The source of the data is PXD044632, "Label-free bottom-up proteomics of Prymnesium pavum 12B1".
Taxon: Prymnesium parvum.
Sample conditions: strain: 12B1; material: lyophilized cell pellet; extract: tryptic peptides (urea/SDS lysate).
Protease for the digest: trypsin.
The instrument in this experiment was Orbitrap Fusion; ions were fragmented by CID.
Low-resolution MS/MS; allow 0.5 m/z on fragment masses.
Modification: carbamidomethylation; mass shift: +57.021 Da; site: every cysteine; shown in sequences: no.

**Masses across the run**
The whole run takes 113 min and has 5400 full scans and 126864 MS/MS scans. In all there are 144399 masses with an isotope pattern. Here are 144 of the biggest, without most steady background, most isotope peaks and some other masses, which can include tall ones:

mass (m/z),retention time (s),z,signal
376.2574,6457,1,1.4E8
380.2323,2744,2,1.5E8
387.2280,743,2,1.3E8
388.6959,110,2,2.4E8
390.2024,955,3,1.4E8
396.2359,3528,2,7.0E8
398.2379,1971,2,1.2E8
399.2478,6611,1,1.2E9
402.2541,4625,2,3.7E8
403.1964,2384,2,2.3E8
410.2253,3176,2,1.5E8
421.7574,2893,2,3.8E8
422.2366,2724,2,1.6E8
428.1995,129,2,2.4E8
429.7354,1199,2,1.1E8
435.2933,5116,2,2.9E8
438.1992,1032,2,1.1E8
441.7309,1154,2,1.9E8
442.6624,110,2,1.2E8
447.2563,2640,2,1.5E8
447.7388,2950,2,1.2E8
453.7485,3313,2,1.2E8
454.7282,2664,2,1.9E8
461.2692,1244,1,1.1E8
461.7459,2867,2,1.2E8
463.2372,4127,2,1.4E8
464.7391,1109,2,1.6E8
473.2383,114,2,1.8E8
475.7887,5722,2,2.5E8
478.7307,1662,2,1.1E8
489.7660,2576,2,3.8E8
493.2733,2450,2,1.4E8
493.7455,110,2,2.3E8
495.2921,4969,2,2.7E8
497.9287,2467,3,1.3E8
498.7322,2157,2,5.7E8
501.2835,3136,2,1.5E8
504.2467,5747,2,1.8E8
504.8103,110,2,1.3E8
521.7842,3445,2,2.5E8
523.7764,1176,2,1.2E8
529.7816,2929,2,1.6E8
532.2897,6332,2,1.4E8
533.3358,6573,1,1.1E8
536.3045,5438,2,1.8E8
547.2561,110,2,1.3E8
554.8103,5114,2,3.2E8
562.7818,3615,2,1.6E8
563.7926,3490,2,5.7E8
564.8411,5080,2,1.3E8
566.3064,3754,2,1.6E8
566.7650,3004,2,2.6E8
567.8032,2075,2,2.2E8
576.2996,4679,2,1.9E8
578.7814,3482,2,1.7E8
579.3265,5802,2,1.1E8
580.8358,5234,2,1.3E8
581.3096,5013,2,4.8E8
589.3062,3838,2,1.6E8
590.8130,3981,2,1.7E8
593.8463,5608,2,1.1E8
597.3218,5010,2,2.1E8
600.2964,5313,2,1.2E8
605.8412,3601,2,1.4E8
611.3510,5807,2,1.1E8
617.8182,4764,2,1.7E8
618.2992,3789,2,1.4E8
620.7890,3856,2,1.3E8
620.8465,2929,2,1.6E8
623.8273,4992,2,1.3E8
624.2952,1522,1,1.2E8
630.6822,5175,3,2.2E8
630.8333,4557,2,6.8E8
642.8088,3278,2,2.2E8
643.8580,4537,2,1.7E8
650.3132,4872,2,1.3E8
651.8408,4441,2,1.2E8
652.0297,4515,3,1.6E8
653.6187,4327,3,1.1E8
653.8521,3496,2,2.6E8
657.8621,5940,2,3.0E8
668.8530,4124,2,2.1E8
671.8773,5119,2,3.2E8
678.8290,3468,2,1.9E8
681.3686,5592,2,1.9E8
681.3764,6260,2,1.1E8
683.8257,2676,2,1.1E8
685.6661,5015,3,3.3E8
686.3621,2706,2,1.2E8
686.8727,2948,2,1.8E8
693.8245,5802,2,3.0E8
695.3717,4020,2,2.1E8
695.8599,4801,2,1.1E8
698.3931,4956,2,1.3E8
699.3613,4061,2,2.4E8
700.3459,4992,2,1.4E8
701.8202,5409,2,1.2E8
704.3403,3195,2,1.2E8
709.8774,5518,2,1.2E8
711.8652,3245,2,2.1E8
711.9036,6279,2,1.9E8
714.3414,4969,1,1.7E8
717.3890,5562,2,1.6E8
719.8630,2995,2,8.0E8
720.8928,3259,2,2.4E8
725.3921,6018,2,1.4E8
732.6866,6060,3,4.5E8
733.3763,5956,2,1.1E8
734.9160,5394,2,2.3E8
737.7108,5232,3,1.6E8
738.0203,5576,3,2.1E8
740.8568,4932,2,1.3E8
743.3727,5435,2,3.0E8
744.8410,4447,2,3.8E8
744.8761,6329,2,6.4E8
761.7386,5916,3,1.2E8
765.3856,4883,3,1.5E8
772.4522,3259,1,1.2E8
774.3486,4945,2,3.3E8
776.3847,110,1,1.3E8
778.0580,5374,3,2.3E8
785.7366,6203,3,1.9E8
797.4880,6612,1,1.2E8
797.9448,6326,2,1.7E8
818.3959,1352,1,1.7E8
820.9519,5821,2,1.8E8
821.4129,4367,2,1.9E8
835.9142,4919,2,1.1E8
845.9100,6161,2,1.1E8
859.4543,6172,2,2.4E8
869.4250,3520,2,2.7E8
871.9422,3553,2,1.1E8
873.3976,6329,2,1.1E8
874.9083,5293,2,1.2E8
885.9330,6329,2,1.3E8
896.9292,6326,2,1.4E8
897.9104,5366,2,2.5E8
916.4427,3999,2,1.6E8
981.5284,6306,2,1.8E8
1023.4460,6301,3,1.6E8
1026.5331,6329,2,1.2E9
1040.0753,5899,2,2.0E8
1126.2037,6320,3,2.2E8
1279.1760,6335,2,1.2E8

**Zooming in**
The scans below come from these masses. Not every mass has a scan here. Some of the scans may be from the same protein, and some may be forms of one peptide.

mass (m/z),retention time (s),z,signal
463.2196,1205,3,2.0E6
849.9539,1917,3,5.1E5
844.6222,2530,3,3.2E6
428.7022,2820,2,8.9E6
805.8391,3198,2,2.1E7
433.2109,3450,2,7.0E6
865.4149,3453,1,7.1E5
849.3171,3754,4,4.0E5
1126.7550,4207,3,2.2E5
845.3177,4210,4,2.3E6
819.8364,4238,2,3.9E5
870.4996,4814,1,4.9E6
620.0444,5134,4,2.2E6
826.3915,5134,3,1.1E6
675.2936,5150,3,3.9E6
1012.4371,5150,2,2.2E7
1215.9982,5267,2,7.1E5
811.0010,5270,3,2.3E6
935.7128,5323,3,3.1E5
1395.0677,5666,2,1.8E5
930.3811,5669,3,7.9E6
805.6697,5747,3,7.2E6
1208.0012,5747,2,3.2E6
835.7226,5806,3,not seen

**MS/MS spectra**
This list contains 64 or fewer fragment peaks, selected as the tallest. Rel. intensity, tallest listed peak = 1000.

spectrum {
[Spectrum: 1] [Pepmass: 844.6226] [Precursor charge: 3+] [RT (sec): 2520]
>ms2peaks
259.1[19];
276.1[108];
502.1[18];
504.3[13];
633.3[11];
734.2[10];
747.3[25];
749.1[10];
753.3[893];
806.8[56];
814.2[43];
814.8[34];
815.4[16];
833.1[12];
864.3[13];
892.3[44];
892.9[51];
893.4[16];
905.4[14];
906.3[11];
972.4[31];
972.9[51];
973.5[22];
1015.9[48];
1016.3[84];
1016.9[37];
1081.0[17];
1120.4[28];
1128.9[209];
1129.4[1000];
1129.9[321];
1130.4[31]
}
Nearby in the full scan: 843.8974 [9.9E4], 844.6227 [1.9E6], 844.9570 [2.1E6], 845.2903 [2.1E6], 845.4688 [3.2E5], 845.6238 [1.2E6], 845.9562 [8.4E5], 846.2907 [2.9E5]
Explained peaks: 276.1 = b2; 753.3 = y19³⁺; 814.2 = y13²⁺; 892.3 = y15²⁺; 972.4 = y16²⁺; 1016.3 = y17²⁺; 1129.4 = y19²⁺
Candidate peptides:
1) DCPESCGVCTTGCMDHDENCK	0.90
Protein: ShKT domain-containing protein (AB1Y20_023137, A0AB34JDI6)

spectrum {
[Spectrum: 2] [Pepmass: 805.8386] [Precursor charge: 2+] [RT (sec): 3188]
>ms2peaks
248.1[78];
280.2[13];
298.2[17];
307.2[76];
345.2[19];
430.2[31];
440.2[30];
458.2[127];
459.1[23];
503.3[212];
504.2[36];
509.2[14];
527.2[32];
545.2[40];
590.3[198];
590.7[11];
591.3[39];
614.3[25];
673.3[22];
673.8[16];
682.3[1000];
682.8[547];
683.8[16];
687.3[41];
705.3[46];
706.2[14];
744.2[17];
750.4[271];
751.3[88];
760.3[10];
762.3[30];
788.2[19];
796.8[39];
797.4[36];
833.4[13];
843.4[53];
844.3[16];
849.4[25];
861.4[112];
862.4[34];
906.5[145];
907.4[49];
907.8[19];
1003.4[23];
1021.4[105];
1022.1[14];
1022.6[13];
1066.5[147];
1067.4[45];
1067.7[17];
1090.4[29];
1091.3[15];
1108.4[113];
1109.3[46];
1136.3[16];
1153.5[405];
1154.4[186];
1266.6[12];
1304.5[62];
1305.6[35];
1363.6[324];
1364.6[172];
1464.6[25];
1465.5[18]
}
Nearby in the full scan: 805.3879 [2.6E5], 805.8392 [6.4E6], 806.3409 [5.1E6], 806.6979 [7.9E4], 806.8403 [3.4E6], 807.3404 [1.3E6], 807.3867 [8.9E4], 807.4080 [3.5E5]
Explained peaks: 248.1 = b2; 307.2 = y2; 345.2 = b3; 430.2 = a4; 440.2 = b4-H2O; 458.2 = b4; 459.1 = b4 M+1; 503.3 = y4; 504.2 = y4 M+1; 527.2 = b5-H2O; 545.2 = b5; 590.3 = y5; 673.3 = y12-H2O²⁺; 682.3 = y12²⁺; 687.3 = b6-H2O; 705.3 = b6; 706.2 = b6 M+1; 750.4 = y6; 751.3 = y6 M+1; 762.3 = b7; 796.8 = p-H2O²⁺; 843.4 = b8-H2O; 844.3 = b8-H2O M+1; 849.4 = y7; 861.4 = b8; 862.4 = b8 M+1; 906.5 = y8; 907.4 = y8 M+1; 1003.4 = b9-H2O; 1021.4 = b9; 1066.5 = y9; 1067.4 = y9 M+1; 1090.4 = b10-H2O; 1091.3 = b10-H2O M+1; 1108.4 = b10; 1109.3 = b10 M+1; 1153.5 = y10; 1154.4 = y10 M+1; 1304.5 = b12; 1305.6 = b12 M+1; 1363.6 = y12; 1364.6 = y12 M+1; 1464.6 = b13; 1465.5 = b13 M+1
Candidate peptides:
1) SCPISCGVCSPVCK	0.99
Protein: ShKT domain-containing protein (AB1Y20_023137, A0AB34JDI6)

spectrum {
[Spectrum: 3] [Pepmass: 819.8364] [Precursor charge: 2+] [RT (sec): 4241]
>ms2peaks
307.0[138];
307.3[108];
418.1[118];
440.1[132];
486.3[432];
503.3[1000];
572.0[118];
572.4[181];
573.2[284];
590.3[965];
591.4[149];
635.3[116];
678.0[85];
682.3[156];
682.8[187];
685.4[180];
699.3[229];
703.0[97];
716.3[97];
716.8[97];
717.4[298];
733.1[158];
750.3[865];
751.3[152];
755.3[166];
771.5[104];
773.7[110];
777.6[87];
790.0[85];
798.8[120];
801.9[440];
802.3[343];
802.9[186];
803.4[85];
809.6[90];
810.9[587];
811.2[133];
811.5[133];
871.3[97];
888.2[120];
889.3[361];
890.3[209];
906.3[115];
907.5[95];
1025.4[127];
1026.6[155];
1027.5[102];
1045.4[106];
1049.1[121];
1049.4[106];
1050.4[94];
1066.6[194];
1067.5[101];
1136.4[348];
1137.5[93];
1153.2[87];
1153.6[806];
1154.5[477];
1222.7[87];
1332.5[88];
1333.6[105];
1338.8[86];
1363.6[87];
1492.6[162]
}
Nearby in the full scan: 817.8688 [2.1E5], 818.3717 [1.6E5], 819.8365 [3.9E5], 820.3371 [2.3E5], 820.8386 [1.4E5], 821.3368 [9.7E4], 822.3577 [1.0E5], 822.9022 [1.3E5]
Compared with scan 2, this peptide measures about 28.00 Da heavier. Recurring here: scan 2's y4, y5, y6, y8, y9, y10, y12 and y12²⁺. Shifted by that mass: that scan's b4 to 486.3, b5 to 573.2, b6 to 733.1, b8 to 889.3, b9 to 1049.4.
Explained peaks: 307.0 = y2; 486.3 = b4; 503.3 = y4; 573.2 = b5; 590.3 = y5; 591.4 = y5 M+1; 682.3 = y12²⁺; 733.1 = b6; 750.3 = y6; 751.3 = y6 M+1; 810.9 = p-H2O²⁺; 871.3 = b8-H2O; 889.3 = b8; 890.3 = b8 M+1; 906.3 = y8; 1049.4 = b9; 1066.6 = y9; 1067.5 = y9 M+1; 1136.4 = b10; 1137.5 = b10 M+1; 1153.6 = y10; 1154.5 = y10 M+1; 1332.5 = b12; 1363.6 = y12; 1492.6 = b13
Candidate peptides:
1) [Formyl]-SCPISCGVCSPVCK	0.90
Protein: ShKT domain-containing protein (AB1Y20_023137, A0AB34JDI6)

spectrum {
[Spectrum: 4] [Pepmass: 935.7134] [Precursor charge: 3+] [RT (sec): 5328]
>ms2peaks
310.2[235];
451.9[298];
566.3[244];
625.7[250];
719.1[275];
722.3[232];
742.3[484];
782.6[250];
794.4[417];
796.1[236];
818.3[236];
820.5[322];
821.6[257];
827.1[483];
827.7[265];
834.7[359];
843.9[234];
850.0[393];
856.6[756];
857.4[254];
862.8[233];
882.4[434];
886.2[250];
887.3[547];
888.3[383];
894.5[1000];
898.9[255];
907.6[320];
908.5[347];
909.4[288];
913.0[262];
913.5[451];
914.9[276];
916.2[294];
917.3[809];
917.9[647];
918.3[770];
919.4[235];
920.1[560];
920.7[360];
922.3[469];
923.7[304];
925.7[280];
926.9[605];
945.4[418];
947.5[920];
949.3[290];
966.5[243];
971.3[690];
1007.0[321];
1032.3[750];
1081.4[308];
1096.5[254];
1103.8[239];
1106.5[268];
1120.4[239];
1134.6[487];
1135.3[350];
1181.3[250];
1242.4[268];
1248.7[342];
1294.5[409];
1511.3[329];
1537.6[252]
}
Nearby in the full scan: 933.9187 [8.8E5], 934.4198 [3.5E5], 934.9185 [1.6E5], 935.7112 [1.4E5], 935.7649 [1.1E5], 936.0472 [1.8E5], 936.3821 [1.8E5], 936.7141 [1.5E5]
Explained peaks: 310.2 = y2; 566.3 = b5; 742.3 = y6; 856.6 = y7; 857.4 = y7 M+1; 894.5 = b8; 917.9 = b16²⁺; 966.5 = b17-H2O²⁺; 971.3 = y8; 1032.3 = b18²⁺; 1096.5 = b9; 1120.4 = y19²⁺; 1134.6 = y9; 1248.7 = b22²⁺; 1294.5 = y10; 1537.6 = y13
Candidate peptides:
1) DLHAECPAW[Oxidation]TAGGECYDNPGFMYK	0.35
Protein: ShKT domain-containing protein (AB1Y20_023137, A0AB34JDI6), if the peptide is right

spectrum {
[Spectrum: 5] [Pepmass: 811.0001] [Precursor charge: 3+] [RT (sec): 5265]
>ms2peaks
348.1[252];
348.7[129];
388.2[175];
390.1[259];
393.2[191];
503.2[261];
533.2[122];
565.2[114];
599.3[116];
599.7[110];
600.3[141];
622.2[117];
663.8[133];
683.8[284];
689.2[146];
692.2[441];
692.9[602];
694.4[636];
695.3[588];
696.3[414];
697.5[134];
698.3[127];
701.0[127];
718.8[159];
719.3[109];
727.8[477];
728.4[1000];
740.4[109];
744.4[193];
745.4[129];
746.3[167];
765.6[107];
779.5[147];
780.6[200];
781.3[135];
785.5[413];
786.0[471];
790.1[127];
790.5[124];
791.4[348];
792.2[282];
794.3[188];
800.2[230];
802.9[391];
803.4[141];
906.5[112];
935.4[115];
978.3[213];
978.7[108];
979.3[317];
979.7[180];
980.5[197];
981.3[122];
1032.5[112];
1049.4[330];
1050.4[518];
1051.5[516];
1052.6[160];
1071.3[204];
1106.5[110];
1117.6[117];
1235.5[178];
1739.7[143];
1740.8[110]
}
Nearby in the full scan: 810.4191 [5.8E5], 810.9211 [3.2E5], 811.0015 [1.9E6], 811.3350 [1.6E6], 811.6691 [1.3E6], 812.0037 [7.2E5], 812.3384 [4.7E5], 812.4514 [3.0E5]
Explained peaks: 393.2 = y3; 565.2 = b4; 599.3 = y10²⁺; 622.2 = b5; 663.8 = y11²⁺; 692.2 = y12²⁺; 694.4 = y6; 727.8 = y13²⁺; 791.4 = y7-NH3 or b6-NH3; 803.4 = b14-H2O²⁺ or y15-H2O²⁺; 906.5 = y8-NH3; 978.3 = b8; 1049.4 = b9; 1106.5 = b10
Candidate peptides:
1) FQCEGWGLAGQCNDNPGFM[Oxidation]AR	0.90
Protein: ShKT domain-containing protein (AB1Y20_023137, A0AB34JDI6)

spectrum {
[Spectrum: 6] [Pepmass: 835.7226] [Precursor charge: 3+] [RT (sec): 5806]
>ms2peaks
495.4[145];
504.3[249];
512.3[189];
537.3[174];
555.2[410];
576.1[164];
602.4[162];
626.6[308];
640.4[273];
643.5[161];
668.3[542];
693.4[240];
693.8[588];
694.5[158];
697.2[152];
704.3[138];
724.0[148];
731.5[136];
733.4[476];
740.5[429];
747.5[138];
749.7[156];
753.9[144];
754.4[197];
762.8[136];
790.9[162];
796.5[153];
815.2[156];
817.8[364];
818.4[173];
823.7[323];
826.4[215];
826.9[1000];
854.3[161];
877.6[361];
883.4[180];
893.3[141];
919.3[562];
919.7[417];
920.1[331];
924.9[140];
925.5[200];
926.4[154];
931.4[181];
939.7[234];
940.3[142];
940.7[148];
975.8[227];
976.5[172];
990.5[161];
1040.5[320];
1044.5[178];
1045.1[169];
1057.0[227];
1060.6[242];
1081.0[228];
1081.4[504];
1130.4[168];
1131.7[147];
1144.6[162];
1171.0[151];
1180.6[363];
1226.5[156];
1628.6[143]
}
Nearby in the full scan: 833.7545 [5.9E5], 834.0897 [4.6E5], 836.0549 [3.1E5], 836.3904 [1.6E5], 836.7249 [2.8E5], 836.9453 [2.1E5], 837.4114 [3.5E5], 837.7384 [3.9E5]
Explained peaks: 537.3 = b4-H2O; 555.2 = b4; 576.1 = y10²⁺; 626.6 = y6; 640.4 = y11²⁺ or a5; 668.3 = b5; 733.4 = y13²⁺; 740.5 = y7; 754.4 = b19³⁺; 790.9 = y14²⁺; 815.2 = b13²⁺; 826.4 = y15²⁺ or a6; 854.3 = b6; 877.6 = y8; 883.4 = b14²⁺; 919.3 = y16²⁺; 925.5 = b7; 931.4 = b15-H2O²⁺; 976.5 = y17²⁺; 990.5 = y9; 1040.5 = b8; 1044.5 = y18²⁺; 1081.4 = b18²⁺; 1130.4 = b19²⁺; 1226.5 = b10; 1628.6 = b13
Candidate peptides:
1) [Formyl]-TQCHIWADADECLHNPIAVVK	0.85
Protein: ShKT domain-containing protein (AB1Y20_023137, A0AB34JDI6)

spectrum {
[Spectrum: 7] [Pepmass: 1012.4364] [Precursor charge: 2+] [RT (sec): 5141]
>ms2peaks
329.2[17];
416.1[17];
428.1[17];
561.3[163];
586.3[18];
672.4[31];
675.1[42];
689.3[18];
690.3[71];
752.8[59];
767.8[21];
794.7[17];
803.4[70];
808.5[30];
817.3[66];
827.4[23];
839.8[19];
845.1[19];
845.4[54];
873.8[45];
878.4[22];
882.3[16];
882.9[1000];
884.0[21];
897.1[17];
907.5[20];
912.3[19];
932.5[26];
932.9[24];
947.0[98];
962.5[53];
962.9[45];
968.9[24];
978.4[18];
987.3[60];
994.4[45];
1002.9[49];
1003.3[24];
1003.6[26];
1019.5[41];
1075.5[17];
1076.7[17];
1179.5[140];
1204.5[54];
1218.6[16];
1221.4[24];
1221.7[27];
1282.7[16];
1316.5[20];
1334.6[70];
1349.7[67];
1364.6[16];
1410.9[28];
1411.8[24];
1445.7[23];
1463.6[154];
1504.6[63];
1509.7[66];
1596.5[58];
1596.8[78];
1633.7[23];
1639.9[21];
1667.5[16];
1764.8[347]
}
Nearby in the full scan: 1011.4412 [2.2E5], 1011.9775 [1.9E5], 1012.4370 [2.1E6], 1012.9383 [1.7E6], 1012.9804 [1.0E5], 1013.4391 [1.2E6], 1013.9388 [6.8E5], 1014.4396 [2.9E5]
Explained peaks: 329.2 = a3; 561.3 = y5; 672.4 = y6-H2O; 690.3 = y6; 803.4 = y7; 817.3 = a8; 827.4 = b8-H2O; 845.4 = b8; 882.9 = y16²⁺; 932.5 = y8; 947.0 = b17²⁺; 962.9 = y17²⁺; 1003.6 = p-H2O²⁺; 1019.5 = y9; 1179.5 = y10; 1221.4 = b11; 1316.5 = b12-H2O; 1334.6 = b12; 1349.7 = y12; 1445.7 = b13-H2O; 1463.6 = b13; 1509.7 = y13; 1596.8 = y14; 1764.8 = y16
Candidate peptides:
1) VCPASCGICSELEGKDEL	0.99
Protein: ShKT domain-containing protein (AB1Y20_023137, A0AB34JDI6)

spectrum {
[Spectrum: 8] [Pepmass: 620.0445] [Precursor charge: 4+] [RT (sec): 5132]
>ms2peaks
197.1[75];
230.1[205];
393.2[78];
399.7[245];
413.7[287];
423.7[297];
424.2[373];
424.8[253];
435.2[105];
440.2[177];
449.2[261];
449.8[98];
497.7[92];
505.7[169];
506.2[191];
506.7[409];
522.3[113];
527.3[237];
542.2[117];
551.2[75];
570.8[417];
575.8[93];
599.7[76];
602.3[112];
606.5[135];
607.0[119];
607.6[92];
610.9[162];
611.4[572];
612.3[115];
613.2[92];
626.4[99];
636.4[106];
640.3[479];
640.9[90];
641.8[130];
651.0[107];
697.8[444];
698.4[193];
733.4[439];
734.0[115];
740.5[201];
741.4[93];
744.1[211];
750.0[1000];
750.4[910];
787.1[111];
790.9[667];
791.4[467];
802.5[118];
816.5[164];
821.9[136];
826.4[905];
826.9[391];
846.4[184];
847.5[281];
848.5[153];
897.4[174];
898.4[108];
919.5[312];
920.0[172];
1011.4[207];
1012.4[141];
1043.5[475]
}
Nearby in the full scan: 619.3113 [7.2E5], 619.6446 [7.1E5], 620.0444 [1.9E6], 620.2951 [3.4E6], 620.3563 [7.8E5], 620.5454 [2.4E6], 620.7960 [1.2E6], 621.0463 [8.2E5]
Against scan 6, this peptide measures about 28.00 Da lighter. Recurring here: scan 6's y6, y7, y10²⁺, y13²⁺, y14²⁺ and y16²⁺. Moved by the same mass: that scan's b4 to 527.3, b7 to 897.4.
Explained peaks: 230.1 = b2; 413.7 = b6²⁺; 449.2 = b7²⁺; 506.7 = b8²⁺; 527.3 = b4; 542.2 = b9²⁺; 551.2 = y15³⁺; 575.8 = y10²⁺; 599.7 = b10²⁺; 626.4 = y6; 640.3 = b5 or y11²⁺; 697.8 = y12²⁺; 733.4 = y13²⁺; 740.5 = y7; 741.4 = y7 M+1; 750.0 = y19³⁺; 790.9 = y14²⁺; 826.9 = y15²⁺; 897.4 = b7; 898.4 = b7 M+1; 919.5 = y16²⁺
Candidate peptides:
1) TQCHIWADADECLHNPIAVVK	0.99
Protein: ShKT domain-containing protein (AB1Y20_023137, A0AB34JDI6)

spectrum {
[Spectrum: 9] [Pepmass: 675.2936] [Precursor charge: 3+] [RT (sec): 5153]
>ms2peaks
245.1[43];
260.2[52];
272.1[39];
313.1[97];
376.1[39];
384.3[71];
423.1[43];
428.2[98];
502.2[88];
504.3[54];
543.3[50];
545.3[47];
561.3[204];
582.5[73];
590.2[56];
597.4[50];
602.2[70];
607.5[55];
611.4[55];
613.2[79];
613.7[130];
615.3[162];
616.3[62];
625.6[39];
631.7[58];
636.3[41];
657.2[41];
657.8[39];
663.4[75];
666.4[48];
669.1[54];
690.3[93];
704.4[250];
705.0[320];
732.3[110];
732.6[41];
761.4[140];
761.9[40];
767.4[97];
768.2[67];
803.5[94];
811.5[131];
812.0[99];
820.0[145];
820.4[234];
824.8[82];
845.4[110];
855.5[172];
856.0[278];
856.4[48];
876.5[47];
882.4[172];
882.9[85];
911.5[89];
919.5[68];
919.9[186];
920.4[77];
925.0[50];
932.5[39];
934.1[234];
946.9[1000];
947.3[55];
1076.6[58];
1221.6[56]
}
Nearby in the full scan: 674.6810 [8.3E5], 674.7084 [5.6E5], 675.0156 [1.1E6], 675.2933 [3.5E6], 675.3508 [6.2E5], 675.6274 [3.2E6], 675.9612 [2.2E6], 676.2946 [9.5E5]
The same neutral mass as scan 7, in a different charge state and at about the same time. The peaks in common include that scan's b8, b11, b17²⁺, y5, y6, y7 and y8.
Explained peaks: 260.2 = b2; 376.1 = y3; 428.2 = b4; 504.3 = y4; 543.3 = y5-H2O; 561.3 = y5; 611.4 = b11²⁺; 657.2 = b6-H2O; 690.3 = y6; 704.4 = a7; 732.3 = b7; 803.5 = y7; 824.8 = b15²⁺; 845.4 = b8; 882.4 = b16²⁺; 932.5 = y8; 946.9 = b17²⁺; 1221.6 = b11
Candidate peptides:
1) VCPASCGICSELEGKDEL	0.99
Protein: ShKT domain-containing protein (AB1Y20_023137, A0AB34JDI6)

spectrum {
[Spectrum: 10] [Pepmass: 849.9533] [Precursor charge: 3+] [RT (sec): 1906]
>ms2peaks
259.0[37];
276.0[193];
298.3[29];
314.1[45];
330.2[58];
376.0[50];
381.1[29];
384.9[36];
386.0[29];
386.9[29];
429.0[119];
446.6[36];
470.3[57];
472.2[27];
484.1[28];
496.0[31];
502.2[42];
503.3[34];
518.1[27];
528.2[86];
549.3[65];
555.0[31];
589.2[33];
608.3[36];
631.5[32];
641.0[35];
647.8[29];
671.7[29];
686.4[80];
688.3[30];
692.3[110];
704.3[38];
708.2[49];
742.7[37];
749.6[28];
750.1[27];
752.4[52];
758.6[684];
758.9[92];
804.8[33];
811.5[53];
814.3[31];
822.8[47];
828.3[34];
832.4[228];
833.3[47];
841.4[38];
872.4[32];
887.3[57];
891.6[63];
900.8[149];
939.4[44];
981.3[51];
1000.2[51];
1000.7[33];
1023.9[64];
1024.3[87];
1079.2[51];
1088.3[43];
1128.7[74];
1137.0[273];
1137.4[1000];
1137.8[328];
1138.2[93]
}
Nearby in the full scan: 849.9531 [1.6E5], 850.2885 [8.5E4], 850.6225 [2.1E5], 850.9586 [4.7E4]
Relative to scan 1, this peptide measures about 15.99 Da heavier. Shared peaks include that scan's b2. Shifted by that mass, divided by the ion's charge: that scan's y15²⁺ to 900.8, y17²⁺ to 1024.3, y19²⁺ to 1137.4, y19³⁺ to 758.6.
Explained peaks: 276.0 = b2; 484.1 = b4-H2O; 502.2 = b4; 589.2 = b5; 758.6 = y19³⁺; 887.3 = b8-H2O; 900.8 = y15²⁺; 1024.3 = y17²⁺; 1137.4 = y19²⁺
Candidate peptides:
1) DCPESCGVCTTGCM[Oxidation]DHDENCK	0.90
Protein: ShKT domain-containing protein (AB1Y20_023137, A0AB34JDI6)

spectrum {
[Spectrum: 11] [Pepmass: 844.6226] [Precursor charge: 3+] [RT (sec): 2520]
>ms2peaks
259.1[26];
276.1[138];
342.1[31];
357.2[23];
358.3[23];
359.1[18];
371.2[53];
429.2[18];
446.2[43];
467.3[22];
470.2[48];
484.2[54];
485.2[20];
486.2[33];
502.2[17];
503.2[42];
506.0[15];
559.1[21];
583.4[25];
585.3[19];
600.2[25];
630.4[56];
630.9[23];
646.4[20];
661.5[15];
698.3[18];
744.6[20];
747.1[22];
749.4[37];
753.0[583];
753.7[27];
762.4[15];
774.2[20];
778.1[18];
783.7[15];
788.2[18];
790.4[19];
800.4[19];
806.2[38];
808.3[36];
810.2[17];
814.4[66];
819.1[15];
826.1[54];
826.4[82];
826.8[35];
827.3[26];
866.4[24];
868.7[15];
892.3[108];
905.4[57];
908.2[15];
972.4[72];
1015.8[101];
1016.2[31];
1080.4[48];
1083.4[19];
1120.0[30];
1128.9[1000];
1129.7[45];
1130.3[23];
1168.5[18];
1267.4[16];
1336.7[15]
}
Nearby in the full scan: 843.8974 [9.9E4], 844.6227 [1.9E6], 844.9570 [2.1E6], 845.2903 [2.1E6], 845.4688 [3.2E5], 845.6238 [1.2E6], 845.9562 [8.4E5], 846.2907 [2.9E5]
Same precursor as scan 1 and at about the same time. Recurring here: that scan's b2, y13²⁺, y15²⁺, y16²⁺, y19²⁺ and y19³⁺.
Explained peaks: 276.1 = b2; 749.4 = b6; 753.0 = y19³⁺; 806.2 = b7; 808.3 = b14²⁺; 814.4 = y13²⁺; 892.3 = y15²⁺; 905.4 = b8; 972.4 = y16²⁺; 1015.8 = y17²⁺; 1080.4 = y18²⁺; 1120.0 = y19-H2O²⁺; 1128.9 = y19²⁺; 1267.4 = b11
Candidate peptides:
1) DCPESCGVCTTGCMDHDENCK	0.90
Protein: ShKT domain-containing protein (AB1Y20_023137, A0AB34JDI6)

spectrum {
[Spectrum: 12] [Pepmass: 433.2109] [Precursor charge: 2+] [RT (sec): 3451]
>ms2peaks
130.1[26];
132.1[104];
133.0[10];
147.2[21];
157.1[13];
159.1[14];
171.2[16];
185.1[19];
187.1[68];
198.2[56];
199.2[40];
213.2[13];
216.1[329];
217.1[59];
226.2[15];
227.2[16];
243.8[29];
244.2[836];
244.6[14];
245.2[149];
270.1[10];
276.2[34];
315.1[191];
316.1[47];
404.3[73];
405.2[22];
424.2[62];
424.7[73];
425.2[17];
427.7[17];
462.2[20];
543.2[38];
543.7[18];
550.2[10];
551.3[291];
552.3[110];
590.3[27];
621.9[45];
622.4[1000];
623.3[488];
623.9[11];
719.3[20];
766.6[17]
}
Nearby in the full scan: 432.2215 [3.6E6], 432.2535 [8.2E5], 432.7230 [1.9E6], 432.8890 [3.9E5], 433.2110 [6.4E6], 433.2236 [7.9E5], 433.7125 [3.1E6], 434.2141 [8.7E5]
Explained peaks: 130.1 = y1-NH3; 147.2 = y1; 216.1 = a2; 244.2 = b2; 276.2 = y2; 315.1 = b3; 404.3 = y3; 405.2 = y3 M+1; 424.2 = p-H2O²⁺; 462.2 = b4; 551.3 = y4; 552.3 = y4 M+1; 590.3 = b5; 622.4 = y5; 623.3 = y5 M+1
Candidate peptides:
1) GWAFQEK	0.90
Protein: ShKT domain-containing protein (AB1Y20_023137, A0AB34JDI6)

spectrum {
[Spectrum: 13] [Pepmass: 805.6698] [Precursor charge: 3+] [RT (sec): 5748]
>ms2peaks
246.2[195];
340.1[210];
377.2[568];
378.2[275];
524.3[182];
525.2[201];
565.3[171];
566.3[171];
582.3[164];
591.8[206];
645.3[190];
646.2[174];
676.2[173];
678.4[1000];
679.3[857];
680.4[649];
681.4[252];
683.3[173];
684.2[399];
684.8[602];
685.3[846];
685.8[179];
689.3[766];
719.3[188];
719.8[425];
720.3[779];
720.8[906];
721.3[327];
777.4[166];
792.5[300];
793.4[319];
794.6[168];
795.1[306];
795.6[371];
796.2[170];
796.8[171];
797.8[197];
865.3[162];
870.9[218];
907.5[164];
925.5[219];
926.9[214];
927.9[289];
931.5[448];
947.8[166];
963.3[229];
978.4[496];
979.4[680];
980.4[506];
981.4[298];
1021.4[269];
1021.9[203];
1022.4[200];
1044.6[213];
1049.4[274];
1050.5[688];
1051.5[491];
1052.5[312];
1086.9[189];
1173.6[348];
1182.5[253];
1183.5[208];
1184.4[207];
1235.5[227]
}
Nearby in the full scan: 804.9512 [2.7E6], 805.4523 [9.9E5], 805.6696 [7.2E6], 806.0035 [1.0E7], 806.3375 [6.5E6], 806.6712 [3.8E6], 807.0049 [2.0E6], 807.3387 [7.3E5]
Compared with scan 5, the neutral mass is about 15.99 Da lighter. Recurring here: scan 5's b4, b8 and b9. Moved by the same mass, divided by the ion's charge: scan 5's y3 to 377.2, y6 to 678.4, y12²⁺ to 684.2, y13²⁺ to 719.8.
Explained peaks: 246.2 = y2; 377.2 = y3; 524.3 = y4; 565.3 = b4; 678.4 = y6; 684.2 = y12²⁺; 719.8 = y13²⁺; 792.5 = y7; 865.3 = b7; 907.5 = y8; 978.4 = b8; 1021.4 = y9; 1049.4 = b9
Candidate peptides:
1) FQCEGWGLAGQCNDNPGFMAR	0.99
Protein: ShKT domain-containing protein (AB1Y20_023137, A0AB34JDI6)

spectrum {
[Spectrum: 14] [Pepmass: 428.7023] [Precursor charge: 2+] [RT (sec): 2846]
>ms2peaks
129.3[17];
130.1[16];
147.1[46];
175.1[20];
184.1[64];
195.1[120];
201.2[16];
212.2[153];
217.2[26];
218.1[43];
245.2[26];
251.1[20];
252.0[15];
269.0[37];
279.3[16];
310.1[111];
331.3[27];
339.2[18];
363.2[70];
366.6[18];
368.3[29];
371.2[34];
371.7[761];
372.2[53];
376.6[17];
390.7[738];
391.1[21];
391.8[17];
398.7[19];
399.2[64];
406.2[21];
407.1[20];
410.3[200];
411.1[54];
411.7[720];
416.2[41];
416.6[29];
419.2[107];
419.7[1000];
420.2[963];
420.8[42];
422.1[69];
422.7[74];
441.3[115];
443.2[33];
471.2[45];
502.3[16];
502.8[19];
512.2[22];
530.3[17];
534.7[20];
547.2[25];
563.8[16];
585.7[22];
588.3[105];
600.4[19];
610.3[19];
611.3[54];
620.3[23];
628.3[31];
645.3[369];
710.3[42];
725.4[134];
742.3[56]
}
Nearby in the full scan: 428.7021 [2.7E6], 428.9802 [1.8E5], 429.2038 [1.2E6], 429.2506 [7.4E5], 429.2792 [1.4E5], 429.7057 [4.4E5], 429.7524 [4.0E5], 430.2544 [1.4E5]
Explained peaks: 147.1 = y1; 184.1 = a2; 195.1 = b2-NH3; 212.2 = b2; 269.0 = b3; 310.1 = y2; 371.7 = y6²⁺; 399.2 = b4-NH3; 416.2 = b4; 419.7 = p-H2O²⁺; 441.3 = y3; 547.2 = b5; 588.3 = y4; 628.3 = y5-NH3; 645.3 = y5; 710.3 = b6; 725.4 = y6-NH3; 742.3 = y6
Candidate peptides:
1) NPGFMYK	0.99
Protein: ShKT domain-containing protein (AB1Y20_023137, A0AB34JDI6)

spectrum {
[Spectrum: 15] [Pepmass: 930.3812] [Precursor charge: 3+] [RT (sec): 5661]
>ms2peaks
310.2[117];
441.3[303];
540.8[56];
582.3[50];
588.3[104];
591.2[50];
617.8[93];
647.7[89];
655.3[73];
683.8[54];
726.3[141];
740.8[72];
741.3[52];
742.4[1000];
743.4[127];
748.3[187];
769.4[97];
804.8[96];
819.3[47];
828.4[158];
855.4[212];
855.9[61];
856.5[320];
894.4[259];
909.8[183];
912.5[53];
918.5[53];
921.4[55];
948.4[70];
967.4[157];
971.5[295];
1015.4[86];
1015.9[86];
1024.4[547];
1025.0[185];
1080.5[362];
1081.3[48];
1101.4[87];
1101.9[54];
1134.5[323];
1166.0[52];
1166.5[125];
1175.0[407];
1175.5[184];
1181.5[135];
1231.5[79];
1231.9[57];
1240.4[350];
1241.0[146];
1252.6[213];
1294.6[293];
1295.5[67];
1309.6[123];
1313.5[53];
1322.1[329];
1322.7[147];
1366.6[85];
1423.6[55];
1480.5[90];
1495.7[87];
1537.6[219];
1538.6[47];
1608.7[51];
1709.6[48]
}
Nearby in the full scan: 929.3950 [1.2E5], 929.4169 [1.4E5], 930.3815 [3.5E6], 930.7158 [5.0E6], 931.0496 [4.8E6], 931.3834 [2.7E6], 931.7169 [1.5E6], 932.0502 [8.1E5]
Against scan 14, this peptide measures about 1932.73 Da heavier. The peaks in common include scan 14's y2, y3, y4 and y6.
Explained peaks: 310.2 = y2; 441.3 = y3; 540.8 = b9²⁺; 588.3 = y4; 591.2 = b10²⁺; 647.7 = y10²⁺; 655.3 = b12²⁺; 683.8 = b13²⁺; 726.3 = b6; 740.8 = y12²⁺; 742.4 = y6; 743.4 = y6 M+1; 748.3 = b14²⁺; 769.4 = y13²⁺; 804.8 = y14²⁺; 819.3 = b15-H2O²⁺; 828.4 = b15²⁺; 855.4 = y15²⁺; 856.5 = y7; 894.4 = b8; 909.8 = b16²⁺; 948.4 = y16²⁺; 967.4 = b17²⁺; 971.5 = y8; 1015.4 = b18-H2O²⁺; 1024.4 = b18²⁺; 1080.5 = b9; 1101.4 = b20²⁺; 1134.5 = y9; 1166.0 = b21-H2O²⁺; 1175.0 = b21²⁺; 1181.5 = b10; 1231.5 = b22-H2O²⁺; 1240.4 = b22²⁺; 1252.6 = b11; 1294.6 = y10; 1295.5 = y10 M+1; 1309.6 = b12; 1322.1 = b23²⁺; 1366.6 = b13; 1423.6 = y11; 1480.5 = y12; 1495.7 = b14; 1537.6 = y13; 1538.6 = y13 M+1; 1608.7 = y14; 1709.6 = y15
Candidate peptides:
1) DLHAECPAWTAGGECYDNPGFMYK	0.99
Protein: ShKT domain-containing protein (AB1Y20_023137, A0AB34JDI6)

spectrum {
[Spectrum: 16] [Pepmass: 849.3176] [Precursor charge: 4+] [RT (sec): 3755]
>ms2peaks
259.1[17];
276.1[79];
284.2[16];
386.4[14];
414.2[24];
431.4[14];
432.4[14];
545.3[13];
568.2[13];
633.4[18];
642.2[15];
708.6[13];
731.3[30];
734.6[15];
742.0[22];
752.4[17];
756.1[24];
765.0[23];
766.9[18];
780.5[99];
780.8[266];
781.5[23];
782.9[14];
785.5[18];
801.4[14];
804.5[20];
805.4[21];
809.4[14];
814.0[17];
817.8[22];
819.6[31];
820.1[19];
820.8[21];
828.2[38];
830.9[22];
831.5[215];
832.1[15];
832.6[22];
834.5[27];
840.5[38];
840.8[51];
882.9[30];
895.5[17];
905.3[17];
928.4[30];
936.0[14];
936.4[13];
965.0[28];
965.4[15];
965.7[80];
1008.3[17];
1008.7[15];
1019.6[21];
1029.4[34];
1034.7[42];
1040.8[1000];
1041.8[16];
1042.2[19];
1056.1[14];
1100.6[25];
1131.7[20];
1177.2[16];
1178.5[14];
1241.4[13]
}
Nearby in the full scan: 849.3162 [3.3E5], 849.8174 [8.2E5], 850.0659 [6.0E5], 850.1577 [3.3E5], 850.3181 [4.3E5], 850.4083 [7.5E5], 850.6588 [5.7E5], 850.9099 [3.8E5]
Explained peaks: 731.3 = b6-H2O; 830.9 = y20³⁺; 1040.8 = y26³⁺ or b26³⁺
Candidate peptides:
1) DCPESCGVCTTGCM[Oxidation]DHDENCKGWAFQEK	0.90
Protein: ShKT domain-containing protein (AB1Y20_023137, A0AB34JDI6)

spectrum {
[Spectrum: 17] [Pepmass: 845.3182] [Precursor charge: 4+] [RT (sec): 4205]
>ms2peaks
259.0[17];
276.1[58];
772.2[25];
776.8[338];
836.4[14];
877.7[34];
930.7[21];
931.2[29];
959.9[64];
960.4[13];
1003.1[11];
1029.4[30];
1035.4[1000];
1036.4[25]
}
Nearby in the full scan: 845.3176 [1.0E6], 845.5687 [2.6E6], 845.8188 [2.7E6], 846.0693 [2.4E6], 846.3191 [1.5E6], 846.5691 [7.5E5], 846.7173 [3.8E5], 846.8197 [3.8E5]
Explained peaks: 772.2 = y19³⁺; 877.7 = y22³⁺; 930.7 = y23³⁺; 959.9 = y24³⁺; 1035.4 = y26³⁺ or b26³⁺
Candidate peptides:
1) DCPESCGVCTTGCMDHDENCKGWAFQEK	0.90
Protein: ShKT domain-containing protein (AB1Y20_023137, A0AB34JDI6)

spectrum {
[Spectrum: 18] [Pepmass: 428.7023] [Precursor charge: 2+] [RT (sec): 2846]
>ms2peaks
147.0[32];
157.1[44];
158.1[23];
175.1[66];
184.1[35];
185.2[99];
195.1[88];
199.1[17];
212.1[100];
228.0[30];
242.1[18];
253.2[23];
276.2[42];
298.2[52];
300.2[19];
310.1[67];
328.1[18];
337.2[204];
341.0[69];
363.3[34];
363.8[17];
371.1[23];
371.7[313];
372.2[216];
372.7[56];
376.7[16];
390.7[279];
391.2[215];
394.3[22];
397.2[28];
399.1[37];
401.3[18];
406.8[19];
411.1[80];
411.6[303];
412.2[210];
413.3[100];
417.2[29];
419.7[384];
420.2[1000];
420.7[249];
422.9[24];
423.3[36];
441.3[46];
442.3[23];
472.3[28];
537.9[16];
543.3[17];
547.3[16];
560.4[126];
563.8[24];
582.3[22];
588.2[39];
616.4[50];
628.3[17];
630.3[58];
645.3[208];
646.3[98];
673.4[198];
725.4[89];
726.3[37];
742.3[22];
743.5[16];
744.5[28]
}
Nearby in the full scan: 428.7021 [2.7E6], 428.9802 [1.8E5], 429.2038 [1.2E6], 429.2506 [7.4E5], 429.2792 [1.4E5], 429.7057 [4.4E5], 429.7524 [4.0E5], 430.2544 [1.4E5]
Same precursor as scan 14 and at about the same time. Shared peaks include scan 14's b2, y1, y2, y3, y4, y5, y6 and y6²⁺.
Explained peaks: 147.0 = y1; 184.1 = a2; 195.1 = b2-NH3; 212.1 = b2; 310.1 = y2; 371.7 = y6²⁺; 399.1 = b4-NH3; 419.7 = p-H2O²⁺; 423.3 = y3-H2O; 441.3 = y3; 588.2 = y4; 645.3 = y5; 646.3 = y5 M+1; 742.3 = y6
Candidate peptides:
1) NPGFMYK	0.99
Protein: ShKT domain-containing protein (AB1Y20_023137, A0AB34JDI6)

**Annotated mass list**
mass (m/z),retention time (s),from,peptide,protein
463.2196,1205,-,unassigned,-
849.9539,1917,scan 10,DCPESCGVCTTGCM[Oxidation]DHDENCK,ShKT domain-containing protein (A0AB34JDI6)
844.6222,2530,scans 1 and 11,DCPESCGVCTTGCMDHDENCK,ShKT domain-containing protein (A0AB34JDI6)
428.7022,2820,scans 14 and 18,NPGFMYK,ShKT domain-containing protein (A0AB34JDI6)
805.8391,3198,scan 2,SCPISCGVCSPVCK,ShKT domain-containing protein (A0AB34JDI6)
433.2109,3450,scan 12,GWAFQEK,ShKT domain-containing protein (A0AB34JDI6)
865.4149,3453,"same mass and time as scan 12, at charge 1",GWAFQEK,ShKT domain-containing protein (A0AB34JDI6)
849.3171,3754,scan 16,DCPESCGVCTTGCM[Oxidation]DHDENCKGWAFQEK,ShKT domain-containing protein (A0AB34JDI6)
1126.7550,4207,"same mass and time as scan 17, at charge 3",DCPESCGVCTTGCMDHDENCKGWAFQEK,ShKT domain-containing protein (A0AB34JDI6)
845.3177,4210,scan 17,DCPESCGVCTTGCMDHDENCKGWAFQEK,ShKT domain-containing protein (A0AB34JDI6)
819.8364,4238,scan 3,[Formyl]-SCPISCGVCSPVCK,ShKT domain-containing protein (A0AB34JDI6)
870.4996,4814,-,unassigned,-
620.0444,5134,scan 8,TQCHIWADADECLHNPIAVVK,ShKT domain-containing protein (A0AB34JDI6)
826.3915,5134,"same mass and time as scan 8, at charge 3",TQCHIWADADECLHNPIAVVK,ShKT domain-containing protein (A0AB34JDI6)
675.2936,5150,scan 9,VCPASCGICSELEGKDEL,ShKT domain-containing protein (A0AB34JDI6)
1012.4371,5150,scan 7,VCPASCGICSELEGKDEL,ShKT domain-containing protein (A0AB34JDI6)
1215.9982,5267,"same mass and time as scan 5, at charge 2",FQCEGWGLAGQCNDNPGFM[Oxidation]AR,ShKT domain-containing protein (A0AB34JDI6)
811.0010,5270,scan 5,FQCEGWGLAGQCNDNPGFM[Oxidation]AR,ShKT domain-containing protein (A0AB34JDI6)
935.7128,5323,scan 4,DLHAECPAW[Oxidation]TAGGECYDNPGFMYK (only a guess),"ShKT domain-containing protein (A0AB34JDI6), if the peptide is right"
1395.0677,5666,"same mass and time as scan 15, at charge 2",DLHAECPAWTAGGECYDNPGFMYK,ShKT domain-containing protein (A0AB34JDI6)
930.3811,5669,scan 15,DLHAECPAWTAGGECYDNPGFMYK,ShKT domain-containing protein (A0AB34JDI6)
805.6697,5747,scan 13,FQCEGWGLAGQCNDNPGFMAR,ShKT domain-containing protein (A0AB34JDI6)
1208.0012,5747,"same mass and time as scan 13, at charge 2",FQCEGWGLAGQCNDNPGFMAR,ShKT domain-containing protein (A0AB34JDI6)
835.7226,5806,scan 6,[Formyl]-TQCHIWADADECLHNPIAVVK,ShKT domain-containing protein (A0AB34JDI6)

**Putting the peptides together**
- Scans 1, 2, 3, 5, 6, 7, 8, 9, 10, 11, 12, 13, 14, 15, 16, 17 and 18: 9 peptides of ShKT domain-containing protein (AB1Y20_023137, A0AB34JDI6). These scans cover residues 83-96, 100-120, 135-158, 179-227 and 239-256 of its 256 residues. Scan 4 may belong here too.